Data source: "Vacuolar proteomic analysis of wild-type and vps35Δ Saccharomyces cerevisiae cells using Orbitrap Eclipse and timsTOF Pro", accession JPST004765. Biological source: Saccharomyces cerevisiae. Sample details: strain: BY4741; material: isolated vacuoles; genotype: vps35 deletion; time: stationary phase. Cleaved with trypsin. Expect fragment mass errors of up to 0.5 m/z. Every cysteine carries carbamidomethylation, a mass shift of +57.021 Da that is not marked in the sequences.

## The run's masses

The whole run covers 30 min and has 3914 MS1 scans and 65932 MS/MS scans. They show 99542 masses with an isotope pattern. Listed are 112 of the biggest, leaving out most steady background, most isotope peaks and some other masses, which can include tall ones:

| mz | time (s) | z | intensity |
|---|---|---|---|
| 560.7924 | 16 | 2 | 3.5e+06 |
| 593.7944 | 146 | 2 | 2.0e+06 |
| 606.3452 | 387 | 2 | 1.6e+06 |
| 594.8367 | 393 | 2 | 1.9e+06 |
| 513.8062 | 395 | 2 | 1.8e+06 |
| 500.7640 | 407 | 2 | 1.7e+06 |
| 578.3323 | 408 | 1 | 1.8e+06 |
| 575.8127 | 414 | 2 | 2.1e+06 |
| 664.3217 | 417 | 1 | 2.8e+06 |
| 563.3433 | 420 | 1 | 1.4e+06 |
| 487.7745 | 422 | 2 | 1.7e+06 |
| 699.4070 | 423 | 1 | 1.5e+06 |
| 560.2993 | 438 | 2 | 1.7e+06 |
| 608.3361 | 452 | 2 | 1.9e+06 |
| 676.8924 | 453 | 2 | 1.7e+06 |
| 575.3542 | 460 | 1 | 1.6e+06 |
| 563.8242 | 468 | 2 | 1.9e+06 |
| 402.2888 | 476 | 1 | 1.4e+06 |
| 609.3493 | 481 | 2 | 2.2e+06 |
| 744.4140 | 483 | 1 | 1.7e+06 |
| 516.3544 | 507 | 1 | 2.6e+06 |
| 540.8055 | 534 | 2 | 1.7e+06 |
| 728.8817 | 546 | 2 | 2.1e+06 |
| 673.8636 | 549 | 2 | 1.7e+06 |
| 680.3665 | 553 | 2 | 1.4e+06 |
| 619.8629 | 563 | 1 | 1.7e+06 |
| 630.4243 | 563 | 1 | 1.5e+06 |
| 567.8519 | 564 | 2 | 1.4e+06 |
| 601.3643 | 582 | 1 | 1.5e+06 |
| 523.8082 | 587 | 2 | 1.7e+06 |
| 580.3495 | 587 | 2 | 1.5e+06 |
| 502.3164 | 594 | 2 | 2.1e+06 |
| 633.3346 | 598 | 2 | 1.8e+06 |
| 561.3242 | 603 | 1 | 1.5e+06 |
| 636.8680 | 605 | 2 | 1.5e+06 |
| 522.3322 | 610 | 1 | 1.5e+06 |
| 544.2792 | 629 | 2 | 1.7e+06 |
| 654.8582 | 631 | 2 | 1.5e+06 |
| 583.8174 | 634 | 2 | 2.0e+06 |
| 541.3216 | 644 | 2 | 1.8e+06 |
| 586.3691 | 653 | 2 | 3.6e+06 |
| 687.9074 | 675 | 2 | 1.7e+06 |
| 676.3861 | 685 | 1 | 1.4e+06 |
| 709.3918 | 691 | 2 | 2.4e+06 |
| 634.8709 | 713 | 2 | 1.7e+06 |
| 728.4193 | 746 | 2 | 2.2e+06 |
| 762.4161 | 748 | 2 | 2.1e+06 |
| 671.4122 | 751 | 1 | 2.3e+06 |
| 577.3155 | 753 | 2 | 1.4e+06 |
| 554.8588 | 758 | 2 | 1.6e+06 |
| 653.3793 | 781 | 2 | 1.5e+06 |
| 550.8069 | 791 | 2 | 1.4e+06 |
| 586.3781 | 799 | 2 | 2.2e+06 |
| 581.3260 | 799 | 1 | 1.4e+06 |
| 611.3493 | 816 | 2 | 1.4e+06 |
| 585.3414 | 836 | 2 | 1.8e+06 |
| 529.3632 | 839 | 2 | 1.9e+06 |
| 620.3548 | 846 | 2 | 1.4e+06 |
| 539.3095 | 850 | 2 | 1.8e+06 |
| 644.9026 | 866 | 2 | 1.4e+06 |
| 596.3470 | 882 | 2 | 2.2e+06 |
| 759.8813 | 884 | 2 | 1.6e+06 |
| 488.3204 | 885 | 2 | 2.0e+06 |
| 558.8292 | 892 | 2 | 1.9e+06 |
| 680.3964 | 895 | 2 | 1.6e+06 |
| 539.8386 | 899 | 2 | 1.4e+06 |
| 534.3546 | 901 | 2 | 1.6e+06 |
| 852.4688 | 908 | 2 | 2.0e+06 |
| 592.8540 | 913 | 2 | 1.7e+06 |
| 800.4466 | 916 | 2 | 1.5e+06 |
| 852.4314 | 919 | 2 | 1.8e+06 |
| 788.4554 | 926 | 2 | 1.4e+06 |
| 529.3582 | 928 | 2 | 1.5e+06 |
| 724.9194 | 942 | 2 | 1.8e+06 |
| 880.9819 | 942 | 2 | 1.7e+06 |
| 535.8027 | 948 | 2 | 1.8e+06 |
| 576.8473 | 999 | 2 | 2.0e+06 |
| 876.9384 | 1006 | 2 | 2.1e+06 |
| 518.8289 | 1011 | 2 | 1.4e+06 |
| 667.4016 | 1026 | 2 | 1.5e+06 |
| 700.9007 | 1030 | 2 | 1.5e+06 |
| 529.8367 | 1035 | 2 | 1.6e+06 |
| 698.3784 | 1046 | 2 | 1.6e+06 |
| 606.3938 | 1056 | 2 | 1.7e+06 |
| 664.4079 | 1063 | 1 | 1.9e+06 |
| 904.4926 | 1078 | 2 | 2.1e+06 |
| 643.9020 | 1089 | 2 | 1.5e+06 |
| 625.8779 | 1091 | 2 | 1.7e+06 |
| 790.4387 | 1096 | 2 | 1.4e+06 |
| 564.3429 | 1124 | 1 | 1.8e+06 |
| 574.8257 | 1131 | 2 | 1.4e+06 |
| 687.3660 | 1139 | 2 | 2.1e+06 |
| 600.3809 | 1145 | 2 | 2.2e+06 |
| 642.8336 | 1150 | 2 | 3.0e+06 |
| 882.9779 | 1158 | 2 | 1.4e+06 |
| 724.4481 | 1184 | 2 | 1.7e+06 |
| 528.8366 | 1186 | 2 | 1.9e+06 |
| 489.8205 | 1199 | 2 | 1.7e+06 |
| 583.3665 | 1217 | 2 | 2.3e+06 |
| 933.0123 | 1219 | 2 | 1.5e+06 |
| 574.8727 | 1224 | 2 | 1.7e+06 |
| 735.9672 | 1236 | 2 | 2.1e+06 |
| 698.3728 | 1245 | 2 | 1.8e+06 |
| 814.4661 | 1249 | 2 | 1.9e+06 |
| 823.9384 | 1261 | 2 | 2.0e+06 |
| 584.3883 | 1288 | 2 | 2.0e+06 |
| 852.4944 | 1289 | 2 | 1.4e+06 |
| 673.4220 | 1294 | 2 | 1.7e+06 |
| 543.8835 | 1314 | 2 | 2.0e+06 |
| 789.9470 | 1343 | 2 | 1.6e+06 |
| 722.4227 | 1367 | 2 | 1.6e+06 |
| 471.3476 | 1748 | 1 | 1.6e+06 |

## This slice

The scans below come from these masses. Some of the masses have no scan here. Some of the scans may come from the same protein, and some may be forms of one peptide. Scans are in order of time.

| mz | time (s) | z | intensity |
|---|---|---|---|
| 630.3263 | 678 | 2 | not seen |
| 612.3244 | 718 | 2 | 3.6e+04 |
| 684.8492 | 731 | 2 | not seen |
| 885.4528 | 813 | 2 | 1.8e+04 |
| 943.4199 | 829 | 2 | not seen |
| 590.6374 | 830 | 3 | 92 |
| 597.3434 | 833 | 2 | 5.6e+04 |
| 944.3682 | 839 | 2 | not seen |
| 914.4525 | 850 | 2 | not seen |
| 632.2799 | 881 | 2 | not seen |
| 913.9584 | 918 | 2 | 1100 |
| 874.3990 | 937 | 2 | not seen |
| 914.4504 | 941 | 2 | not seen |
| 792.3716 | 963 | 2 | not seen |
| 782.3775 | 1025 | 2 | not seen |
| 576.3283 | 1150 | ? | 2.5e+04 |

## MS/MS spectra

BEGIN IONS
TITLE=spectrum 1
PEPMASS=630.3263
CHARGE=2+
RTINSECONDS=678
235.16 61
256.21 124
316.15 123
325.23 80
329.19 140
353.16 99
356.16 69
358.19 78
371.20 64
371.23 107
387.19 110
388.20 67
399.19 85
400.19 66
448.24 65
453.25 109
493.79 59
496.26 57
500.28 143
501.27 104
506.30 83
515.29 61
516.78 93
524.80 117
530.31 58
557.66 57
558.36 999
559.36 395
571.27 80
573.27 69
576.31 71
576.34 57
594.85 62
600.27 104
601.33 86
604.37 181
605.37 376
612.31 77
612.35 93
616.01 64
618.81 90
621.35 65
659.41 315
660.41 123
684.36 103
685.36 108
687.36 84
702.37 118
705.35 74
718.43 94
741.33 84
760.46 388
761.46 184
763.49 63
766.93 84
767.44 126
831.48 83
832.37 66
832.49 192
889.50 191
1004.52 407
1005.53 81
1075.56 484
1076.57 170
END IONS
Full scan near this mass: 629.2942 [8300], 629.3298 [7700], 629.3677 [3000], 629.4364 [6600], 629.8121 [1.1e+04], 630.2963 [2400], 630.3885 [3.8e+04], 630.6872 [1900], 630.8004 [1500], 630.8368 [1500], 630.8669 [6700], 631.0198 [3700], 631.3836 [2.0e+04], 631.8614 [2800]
Proposed peptide: AIADETTPLNSK
Confidence: 99%
Other possibilities: none
From: Iron transporter SMF3 (SMF3, Q12078)
Peak labels:
256.21	b3
353.16	b4-H2O
371.23	b4
493.79	y9-H2O++
500.28	b5
558.36	y5
559.36	y5 isotope
573.27	a6
594.85	y11++
621.35	p-H2O++
659.41	y6
660.41	y6 isotope
684.36	b7-H2O
702.37	b7
760.46	y7
761.46	y7 isotope
889.50	y8
1004.52	y9
1005.53	y9 isotope
1075.56	y10
1076.57	y10 isotope

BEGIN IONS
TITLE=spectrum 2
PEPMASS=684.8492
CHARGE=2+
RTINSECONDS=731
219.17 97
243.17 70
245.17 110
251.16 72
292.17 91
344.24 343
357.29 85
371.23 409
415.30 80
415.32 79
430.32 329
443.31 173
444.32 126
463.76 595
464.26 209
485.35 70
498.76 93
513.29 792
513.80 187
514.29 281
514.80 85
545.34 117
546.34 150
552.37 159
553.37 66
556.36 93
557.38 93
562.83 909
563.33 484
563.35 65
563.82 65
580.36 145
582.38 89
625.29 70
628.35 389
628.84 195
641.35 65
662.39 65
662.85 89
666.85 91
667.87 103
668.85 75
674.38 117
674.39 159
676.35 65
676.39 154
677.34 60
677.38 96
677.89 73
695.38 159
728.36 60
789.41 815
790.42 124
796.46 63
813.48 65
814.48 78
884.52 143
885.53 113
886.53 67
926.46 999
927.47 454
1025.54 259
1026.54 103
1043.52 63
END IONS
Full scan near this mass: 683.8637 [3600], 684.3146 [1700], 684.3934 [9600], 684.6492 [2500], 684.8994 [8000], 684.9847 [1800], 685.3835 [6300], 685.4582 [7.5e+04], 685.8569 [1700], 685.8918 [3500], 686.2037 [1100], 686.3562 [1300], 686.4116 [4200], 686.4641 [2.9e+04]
Proposed peptide: LMVVHDEN[Deamidated]GVVR
Confidence: 98%
Other possibilities: none
From: Iron transporter SMF3 (SMF3, Q12078)
Peak labels:
245.17	b2
344.24	b3
415.30	a4
430.32	y4
443.31	b4
463.76	y8++
498.76	b9++
513.29	y9++
545.34	y5
552.37	a5
562.83	y10++
580.36	b5
628.35	y11++
674.39	y6
695.38	b6
789.41	y7
790.42	y7 isotope
796.46	a7
926.46	y8
927.47	y8 isotope
1025.54	y9
1026.54	y9 isotope

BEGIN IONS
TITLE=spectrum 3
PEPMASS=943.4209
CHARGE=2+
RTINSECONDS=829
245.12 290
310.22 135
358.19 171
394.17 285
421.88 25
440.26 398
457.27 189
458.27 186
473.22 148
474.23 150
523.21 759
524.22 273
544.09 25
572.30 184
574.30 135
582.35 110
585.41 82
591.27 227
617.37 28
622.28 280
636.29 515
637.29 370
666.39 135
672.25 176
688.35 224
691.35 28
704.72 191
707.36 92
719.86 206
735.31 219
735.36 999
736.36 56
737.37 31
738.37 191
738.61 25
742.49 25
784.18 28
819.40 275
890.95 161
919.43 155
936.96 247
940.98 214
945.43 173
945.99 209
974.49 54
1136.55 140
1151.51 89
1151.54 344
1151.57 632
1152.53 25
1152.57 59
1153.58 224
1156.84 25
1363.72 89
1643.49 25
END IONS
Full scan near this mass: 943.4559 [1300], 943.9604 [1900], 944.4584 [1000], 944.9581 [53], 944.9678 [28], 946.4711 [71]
Proposed peptide: YDDELVPTQQEEEYK
Confidence: 90%
Other possibilities: none
From: Squalene synthase ERG9 (ERG9, P29704)
Peak labels:
310.22	y2
394.17	b3
523.21	b4
524.22	b4 isotope
636.29	b5
707.36	a6
735.36	b6
736.36	b6 isotope
1151.57	y9
1152.53	y9 isotope
1363.72	y11

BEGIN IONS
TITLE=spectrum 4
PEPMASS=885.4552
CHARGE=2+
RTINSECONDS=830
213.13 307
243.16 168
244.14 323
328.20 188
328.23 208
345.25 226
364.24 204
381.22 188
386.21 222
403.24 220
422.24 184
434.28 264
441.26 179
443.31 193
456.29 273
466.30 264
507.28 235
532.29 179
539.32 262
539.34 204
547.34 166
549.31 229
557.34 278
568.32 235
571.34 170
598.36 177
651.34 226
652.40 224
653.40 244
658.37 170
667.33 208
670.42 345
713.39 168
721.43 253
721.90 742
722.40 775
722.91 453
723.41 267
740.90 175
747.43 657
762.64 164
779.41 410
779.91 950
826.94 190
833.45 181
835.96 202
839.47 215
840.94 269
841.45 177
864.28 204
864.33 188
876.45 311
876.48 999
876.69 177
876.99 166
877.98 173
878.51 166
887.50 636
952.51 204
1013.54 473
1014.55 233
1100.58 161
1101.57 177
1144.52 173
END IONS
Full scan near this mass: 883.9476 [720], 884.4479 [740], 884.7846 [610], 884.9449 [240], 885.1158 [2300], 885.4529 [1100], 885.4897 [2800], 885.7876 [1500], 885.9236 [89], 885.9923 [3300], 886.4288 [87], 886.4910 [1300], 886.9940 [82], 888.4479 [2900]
Proposed peptide: VLDQTISHEAELATSR
Confidence: 99%
Other possibilities: none
From: Spindle pole component BBP1 (BBP1, Q12365)
Peak labels:
213.13	b2
244.14	y2-H2O
328.23	b3
345.25	y3-H2O
434.28	y4
456.29	b4
507.28	y9++
539.32	b5-H2O
547.34	y5
557.34	b5
653.40	b6-NH3
670.42	b6
721.90	y13++
747.43	y7
779.41	y14++
835.96	y15++
876.69	p-H2O++
1013.54	y9
1014.55	y9 isotope
1100.58	y10

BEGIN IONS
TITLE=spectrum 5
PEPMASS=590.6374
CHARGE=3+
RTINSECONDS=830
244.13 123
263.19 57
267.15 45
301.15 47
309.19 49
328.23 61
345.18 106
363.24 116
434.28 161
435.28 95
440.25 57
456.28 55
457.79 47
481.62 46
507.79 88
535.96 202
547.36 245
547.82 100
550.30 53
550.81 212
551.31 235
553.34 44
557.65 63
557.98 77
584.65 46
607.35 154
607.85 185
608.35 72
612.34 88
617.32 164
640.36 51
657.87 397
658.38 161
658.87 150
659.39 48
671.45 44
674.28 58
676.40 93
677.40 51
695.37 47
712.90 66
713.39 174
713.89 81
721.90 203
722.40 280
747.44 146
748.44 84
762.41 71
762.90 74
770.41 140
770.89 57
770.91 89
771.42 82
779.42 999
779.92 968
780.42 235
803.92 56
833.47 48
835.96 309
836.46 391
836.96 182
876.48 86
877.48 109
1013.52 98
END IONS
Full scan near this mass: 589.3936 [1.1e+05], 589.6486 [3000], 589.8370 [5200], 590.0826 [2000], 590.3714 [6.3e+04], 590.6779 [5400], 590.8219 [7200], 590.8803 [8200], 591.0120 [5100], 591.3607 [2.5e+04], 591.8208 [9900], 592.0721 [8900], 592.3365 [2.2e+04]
Same neutral mass as scan 4, in a different charge state and at about the same time. The peaks in common include scan 4's b4, y4, y5, y7, y9, y13++, y14++ and y15++.
Proposed peptide: VLDQTISHEAELATSR
Confidence: 99%
Other possibilities: none
From: Spindle pole component BBP1 (BBP1, Q12365)
Peak labels:
244.13	y2-H2O
328.23	b3
345.18	y3-H2O
363.24	y3
434.28	y4
456.28	b4
547.36	y5
547.82	b10++
550.81	y10++
607.35	y11++
612.34	b11++
657.87	y12++
676.40	y6
677.40	y6 isotope
721.90	y13++
747.44	y7
748.44	y7 isotope
779.42	y14++
835.96	y15++
876.48	y8
1013.52	y9

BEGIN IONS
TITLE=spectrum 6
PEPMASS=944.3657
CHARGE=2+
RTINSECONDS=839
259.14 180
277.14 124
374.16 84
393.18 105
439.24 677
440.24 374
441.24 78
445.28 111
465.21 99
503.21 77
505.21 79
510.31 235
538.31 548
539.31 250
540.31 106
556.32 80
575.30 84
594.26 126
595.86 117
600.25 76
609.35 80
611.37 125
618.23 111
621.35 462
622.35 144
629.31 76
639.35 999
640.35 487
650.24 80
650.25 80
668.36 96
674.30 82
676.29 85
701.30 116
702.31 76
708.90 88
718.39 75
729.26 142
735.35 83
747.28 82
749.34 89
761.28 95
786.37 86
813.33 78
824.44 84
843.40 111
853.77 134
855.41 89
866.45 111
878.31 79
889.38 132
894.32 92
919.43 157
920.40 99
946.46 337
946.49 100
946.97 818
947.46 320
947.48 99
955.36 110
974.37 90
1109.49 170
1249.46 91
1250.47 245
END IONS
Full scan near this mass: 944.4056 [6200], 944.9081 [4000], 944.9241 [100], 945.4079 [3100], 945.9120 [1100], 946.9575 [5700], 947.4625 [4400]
Proposed peptide: FYQVTPEEDEEEDEE
Confidence: 99%
Other possibilities: none
From: Large ribosomal subunit protein eL22A (RPL22A, P05749)
Peak labels:
259.14	y2-H2O
277.14	y2
374.16	y3-H2O
439.24	b3
503.21	y4-H2O
510.31	a4
538.31	b4
539.31	b4 isotope
611.37	a5
621.35	b5-H2O
639.35	b5
640.35	b5 isotope
650.24	y5
718.39	b6-H2O
761.28	y6-H2O
894.32	y7
1109.49	b9
1249.46	y10

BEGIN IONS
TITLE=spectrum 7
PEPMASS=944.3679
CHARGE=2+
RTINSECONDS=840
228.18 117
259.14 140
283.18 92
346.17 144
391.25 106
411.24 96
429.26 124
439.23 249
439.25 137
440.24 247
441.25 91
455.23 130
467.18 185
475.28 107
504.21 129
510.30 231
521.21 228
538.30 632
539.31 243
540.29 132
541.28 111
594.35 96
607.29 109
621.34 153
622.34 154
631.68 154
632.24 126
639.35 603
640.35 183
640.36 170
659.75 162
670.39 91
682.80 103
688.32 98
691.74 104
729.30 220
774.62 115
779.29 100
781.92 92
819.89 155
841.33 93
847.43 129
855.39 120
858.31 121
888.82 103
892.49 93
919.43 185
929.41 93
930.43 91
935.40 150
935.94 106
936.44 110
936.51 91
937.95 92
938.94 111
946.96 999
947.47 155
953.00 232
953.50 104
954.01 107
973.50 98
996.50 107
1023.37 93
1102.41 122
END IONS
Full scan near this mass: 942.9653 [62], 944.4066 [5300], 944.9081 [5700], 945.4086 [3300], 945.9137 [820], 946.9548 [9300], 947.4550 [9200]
Same precursor as scan 6 and at about the same time. Shared peaks include that scan's b3, b4 and b5.
Proposed peptide: FYQVTPEEDEEEDEE
Confidence: 90%
Other possibilities: none
From: Large ribosomal subunit protein eL22A (RPL22A, P05749)
Peak labels:
259.14	y2-H2O
283.18	a2
411.24	a3
439.23	b3
510.30	a4
521.21	y4
538.30	b4
539.31	b4 isotope
621.34	b5-H2O
622.34	b5-NH3
632.24	y5-H2O
639.35	b5
640.35	b5 isotope
779.29	y6
847.43	b7-H2O
935.40	p-H2O++
1023.37	y8

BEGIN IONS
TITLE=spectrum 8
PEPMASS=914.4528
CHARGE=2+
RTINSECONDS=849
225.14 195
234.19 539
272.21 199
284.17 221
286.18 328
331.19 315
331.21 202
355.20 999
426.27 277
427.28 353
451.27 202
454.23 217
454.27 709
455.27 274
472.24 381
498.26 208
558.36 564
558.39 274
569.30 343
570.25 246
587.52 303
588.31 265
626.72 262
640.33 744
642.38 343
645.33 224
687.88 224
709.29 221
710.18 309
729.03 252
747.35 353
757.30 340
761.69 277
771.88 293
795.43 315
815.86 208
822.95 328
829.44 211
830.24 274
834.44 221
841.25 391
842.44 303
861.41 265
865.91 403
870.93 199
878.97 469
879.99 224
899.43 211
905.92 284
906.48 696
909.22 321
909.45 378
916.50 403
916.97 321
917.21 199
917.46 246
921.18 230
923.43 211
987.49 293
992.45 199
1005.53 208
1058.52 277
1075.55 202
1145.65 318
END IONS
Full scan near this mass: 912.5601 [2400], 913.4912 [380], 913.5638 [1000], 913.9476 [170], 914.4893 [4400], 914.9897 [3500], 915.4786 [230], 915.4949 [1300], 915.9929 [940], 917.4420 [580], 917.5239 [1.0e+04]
Against scan 1, this peptide measures about 568.25 Da heavier. Shared peaks include that scan's y5 and y10. Moved by the same mass, divided by the ion's charge: that scan's y11++ to 878.97 (y17++ here).
Proposed peptide: APADVN[Deamidated]AIADETTPLNSK
Confidence: 98%
Other possibilities: none
From: Iron transporter SMF3 (SMF3, Q12078)
Peak labels:
234.19	y2
331.21	y3-NH3
355.20	b4
426.27	a5
454.27	b5
455.27	b5 isotope
558.36	y5
569.30	b6
640.33	b7
687.88	y13++
878.97	y17++
987.49	y9-NH3
1058.52	y10-NH3
1075.55	y10

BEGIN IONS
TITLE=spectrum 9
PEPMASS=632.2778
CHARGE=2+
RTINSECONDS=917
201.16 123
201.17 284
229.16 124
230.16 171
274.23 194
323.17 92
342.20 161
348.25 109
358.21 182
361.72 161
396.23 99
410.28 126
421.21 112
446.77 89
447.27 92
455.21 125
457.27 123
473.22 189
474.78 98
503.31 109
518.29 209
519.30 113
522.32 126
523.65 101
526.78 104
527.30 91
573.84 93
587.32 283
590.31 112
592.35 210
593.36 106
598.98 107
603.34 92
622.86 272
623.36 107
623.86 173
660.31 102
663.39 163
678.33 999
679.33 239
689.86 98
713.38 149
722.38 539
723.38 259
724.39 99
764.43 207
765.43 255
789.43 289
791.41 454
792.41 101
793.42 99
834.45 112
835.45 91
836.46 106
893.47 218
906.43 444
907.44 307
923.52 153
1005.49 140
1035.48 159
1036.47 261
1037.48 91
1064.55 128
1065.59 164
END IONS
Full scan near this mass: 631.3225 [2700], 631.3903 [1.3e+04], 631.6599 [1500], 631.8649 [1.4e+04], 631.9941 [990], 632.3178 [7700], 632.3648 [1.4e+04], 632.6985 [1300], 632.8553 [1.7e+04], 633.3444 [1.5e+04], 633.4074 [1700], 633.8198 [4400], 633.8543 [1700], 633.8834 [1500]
Proposed peptide: DLEDLCEDVR
Confidence: 99%
Other possibilities: none
From: Spindle pole component BBP1 (BBP1, Q12365)
Peak labels:
201.17	a2
229.16	b2
274.23	y2
358.21	b3
396.23	y6++
455.21	b4-H2O
473.22	b4
518.29	y4
623.36	p-H2O++
660.31	y5-H2O
678.33	y5
679.33	y5 isotope
791.41	y6
792.41	y6 isotope
906.43	y7
907.44	y7 isotope
1035.48	y8

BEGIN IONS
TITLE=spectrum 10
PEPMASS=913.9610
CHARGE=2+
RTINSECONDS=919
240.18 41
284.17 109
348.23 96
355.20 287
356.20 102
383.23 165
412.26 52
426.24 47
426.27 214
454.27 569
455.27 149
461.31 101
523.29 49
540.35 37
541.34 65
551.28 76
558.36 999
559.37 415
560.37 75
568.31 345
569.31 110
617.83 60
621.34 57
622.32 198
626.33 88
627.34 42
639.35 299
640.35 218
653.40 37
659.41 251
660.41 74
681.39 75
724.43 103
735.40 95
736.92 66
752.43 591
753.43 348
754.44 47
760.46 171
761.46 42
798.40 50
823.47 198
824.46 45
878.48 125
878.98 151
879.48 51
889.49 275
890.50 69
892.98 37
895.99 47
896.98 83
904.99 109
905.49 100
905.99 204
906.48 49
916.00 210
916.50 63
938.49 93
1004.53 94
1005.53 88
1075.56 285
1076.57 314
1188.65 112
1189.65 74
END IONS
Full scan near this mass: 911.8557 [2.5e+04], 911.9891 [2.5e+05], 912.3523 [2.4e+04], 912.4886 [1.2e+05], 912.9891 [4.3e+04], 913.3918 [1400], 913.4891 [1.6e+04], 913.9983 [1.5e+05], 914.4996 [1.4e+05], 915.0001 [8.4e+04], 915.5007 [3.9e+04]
Compared with scan 8, this peptide measures about 0.98 Da lighter. The peaks in common include that scan's b4, b5, y5, y10 and y17++.
Proposed peptide: APADVNAIADETTPLNSK
Confidence: 99%
Other possibilities: none
From: Iron transporter SMF3 (SMF3, Q12078)
Peak labels:
240.18	b3
348.23	y3
355.20	b4
356.20	b4 isotope
426.27	a5
454.27	b5
455.27	b5 isotope
461.31	y4
541.34	y5-NH3
551.28	b6-NH3
558.36	y5
559.37	y5 isotope
568.31	b6
569.31	b6 isotope
621.34	b7-H2O
622.32	b7-NH3
639.35	b7
659.41	y6
660.41	y6 isotope
724.43	a8
735.40	b8-NH3
736.92	y14++
752.43	b8
753.43	b8 isotope
760.46	y7
761.46	y7 isotope
823.47	b9
824.46	b9 isotope
878.48	y17++
889.49	y8
890.50	y8 isotope
904.99	p-H2O++
938.49	b10
1004.53	y9
1075.56	y10
1188.65	y11
1189.65	y11 isotope

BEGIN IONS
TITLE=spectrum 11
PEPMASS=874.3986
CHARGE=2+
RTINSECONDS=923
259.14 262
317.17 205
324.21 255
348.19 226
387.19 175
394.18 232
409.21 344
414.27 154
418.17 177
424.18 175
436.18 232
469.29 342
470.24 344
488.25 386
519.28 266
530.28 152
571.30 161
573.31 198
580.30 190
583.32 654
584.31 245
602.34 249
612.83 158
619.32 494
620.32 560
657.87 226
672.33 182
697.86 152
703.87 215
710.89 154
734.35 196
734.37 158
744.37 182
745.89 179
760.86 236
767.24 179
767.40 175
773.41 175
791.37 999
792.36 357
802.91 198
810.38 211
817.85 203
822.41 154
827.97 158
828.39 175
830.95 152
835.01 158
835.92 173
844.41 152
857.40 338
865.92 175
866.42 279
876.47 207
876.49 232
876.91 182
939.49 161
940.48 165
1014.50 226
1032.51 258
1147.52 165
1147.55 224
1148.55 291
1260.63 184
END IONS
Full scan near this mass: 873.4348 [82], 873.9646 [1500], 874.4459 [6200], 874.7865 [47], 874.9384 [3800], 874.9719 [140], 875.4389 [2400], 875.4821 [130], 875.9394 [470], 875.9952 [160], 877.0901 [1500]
Proposed peptide: GSNQTIDQLGDTFHNT
Confidence: 99%
Other possibilities: none
From: Protein transport protein BET1 (BET1, P22804)
Peak labels:
259.14	b3
387.19	b4
470.24	b5-H2O
488.25	b5
573.31	a6
583.32	b6-H2O
619.32	y5
734.35	y6
791.37	y7
792.36	y7 isotope
844.41	b8
939.49	b9-H2O
940.48	b9-NH3
1014.50	b10
1032.51	y9
1147.55	y10
1260.63	y11

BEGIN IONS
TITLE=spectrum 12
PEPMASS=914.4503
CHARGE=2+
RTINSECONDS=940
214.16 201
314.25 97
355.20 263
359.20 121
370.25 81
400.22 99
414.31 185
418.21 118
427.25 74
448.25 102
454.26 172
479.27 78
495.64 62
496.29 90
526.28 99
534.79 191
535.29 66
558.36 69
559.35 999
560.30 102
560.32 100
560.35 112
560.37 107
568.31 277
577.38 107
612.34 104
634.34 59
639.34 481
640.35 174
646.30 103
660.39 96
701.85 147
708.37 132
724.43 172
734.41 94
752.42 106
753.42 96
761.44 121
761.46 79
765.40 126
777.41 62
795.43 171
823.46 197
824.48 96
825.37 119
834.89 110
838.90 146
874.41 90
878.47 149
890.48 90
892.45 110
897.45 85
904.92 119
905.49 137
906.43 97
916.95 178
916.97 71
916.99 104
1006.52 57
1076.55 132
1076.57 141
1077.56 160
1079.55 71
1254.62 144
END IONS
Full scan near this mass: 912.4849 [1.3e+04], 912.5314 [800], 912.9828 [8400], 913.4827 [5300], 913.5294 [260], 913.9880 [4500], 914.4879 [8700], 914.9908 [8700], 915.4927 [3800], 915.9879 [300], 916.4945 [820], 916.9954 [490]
Against scan 10, the neutral mass is about 0.98 Da heavier. The peaks in common include scan 10's b4, b5, b6, b7, b8 and b9.
Proposed peptide: APADVNAIADETTPLN[Deamidated]SK
Confidence: 60%
Other possibilities: none
From: Iron transporter SMF3 (SMF3, Q12078), if the peptide is right
Peak labels:
355.20	b4
454.26	b5
559.35	y5
560.30	y5 isotope
568.31	b6
639.34	b7
640.35	b7 isotope
660.39	y6
724.43	a8
734.41	b8-H2O
752.42	b8
761.44	y7
823.46	b9
824.48	b9 isotope
890.48	y8
905.49	p-H2O++
1076.57	y10

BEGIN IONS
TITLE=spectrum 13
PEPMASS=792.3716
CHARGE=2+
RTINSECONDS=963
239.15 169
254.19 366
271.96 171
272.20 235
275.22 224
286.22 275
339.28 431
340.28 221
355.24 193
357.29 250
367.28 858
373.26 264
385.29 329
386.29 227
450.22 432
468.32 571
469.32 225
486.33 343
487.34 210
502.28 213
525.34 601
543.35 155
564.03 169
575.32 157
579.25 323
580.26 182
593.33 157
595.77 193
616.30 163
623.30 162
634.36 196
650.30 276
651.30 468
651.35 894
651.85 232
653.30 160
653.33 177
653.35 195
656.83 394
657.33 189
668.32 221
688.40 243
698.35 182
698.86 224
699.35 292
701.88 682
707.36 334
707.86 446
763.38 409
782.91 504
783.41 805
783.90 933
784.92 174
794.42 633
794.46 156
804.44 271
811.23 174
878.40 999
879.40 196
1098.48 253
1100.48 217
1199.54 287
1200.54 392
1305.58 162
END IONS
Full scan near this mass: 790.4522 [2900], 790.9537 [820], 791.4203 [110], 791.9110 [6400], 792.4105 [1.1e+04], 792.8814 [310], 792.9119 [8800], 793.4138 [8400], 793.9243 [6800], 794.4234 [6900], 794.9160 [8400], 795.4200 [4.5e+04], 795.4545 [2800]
Proposed peptide: LGTITGYDLAEN[Deamidated]CR
Confidence: 99%
Other possibilities: none
From: Iron transporter SMF3 (SMF3, Q12078)
Peak labels:
254.19	b3-H2O
272.20	b3
357.29	a4
367.28	b4-H2O
385.29	b4
450.22	y3
468.32	b5-H2O
469.32	b5-H2O isotope
486.33	b5
525.34	b6-H2O
543.35	b6
579.25	y4
650.30	y5
656.83	y11++
688.40	b7-H2O
707.36	y12++
763.38	y6
783.41	p-H2O++
878.40	y7
879.40	y7 isotope
1098.48	y9
1199.54	y10

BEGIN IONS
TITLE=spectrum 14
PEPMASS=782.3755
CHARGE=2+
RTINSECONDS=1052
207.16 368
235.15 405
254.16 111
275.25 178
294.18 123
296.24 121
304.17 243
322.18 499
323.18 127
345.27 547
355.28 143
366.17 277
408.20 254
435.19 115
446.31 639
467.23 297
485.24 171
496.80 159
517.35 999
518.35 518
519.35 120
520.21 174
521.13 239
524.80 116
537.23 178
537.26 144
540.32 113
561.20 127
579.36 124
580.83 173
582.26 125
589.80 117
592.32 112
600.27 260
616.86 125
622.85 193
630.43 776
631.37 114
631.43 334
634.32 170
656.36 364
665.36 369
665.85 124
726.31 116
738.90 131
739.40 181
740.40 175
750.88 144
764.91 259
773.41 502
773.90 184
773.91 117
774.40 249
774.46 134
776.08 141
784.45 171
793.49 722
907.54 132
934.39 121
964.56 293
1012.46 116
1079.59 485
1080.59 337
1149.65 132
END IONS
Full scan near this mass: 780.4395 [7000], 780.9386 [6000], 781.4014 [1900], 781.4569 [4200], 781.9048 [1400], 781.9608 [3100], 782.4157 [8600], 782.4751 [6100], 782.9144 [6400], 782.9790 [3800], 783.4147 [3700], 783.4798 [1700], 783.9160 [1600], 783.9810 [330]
Proposed peptide: SFSYDGNYLATVAR
Confidence: 99%
Other possibilities: none
From: Coronin-like protein (CRN1, Q06440)
Peak labels:
207.16	a2
235.15	b2
294.18	a3
304.17	b3-H2O
322.18	b3
345.27	y3
446.31	y4
467.23	b4-H2O
485.24	b4
517.35	y5
540.32	y10++
582.26	b5-H2O
600.27	b5
630.43	y6
631.37	y6 isotope
665.36	y12++
738.90	y13++
773.41	p-H2O++
793.49	y7
907.54	y8
934.39	b8
964.56	y9
1079.59	y10
1080.59	y10 isotope

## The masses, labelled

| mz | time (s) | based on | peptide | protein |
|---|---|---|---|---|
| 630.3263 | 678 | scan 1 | AIADETTPLNSK | SMF3 |
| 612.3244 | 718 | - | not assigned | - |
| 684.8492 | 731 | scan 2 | LMVVHDEN[Deamidated]GVVR | SMF3 |
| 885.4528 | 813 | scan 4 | VLDQTISHEAELATSR | BBP1 |
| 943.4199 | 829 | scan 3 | YDDELVPTQQEEEYK | ERG9 |
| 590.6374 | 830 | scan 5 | VLDQTISHEAELATSR | BBP1 |
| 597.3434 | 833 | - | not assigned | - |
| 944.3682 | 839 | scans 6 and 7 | FYQVTPEEDEEEDEE | RPL22A |
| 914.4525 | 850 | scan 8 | APADVN[Deamidated]AIADETTPLNSK | SMF3 |
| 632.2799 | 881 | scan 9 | DLEDLCEDVR | BBP1 |
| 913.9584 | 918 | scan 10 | APADVNAIADETTPLNSK | SMF3 |
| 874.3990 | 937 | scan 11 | GSNQTIDQLGDTFHNT | BET1 |
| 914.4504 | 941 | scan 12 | APADVNAIADETTPLN[Deamidated]SK (uncertain) | SMF3, if the peptide is right |
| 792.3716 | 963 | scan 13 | LGTITGYDLAEN[Deamidated]CR | SMF3 |
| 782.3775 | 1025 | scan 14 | SFSYDGNYLATVAR | CRN1 |
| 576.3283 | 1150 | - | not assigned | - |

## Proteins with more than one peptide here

- Scans 1, 2, 8, 10 and 13: 4 peptides of Iron transporter SMF3 (SMF3, Q12078). These scans cover residues 66-79 and 401-430 of its 473 residues. Scan 12 may belong here too.
- Scans 4, 5 and 9: 2 peptides of Spindle pole component BBP1 (BBP1, Q12365). These scans cover residues 236-245 and 296-311 of its 385 residues.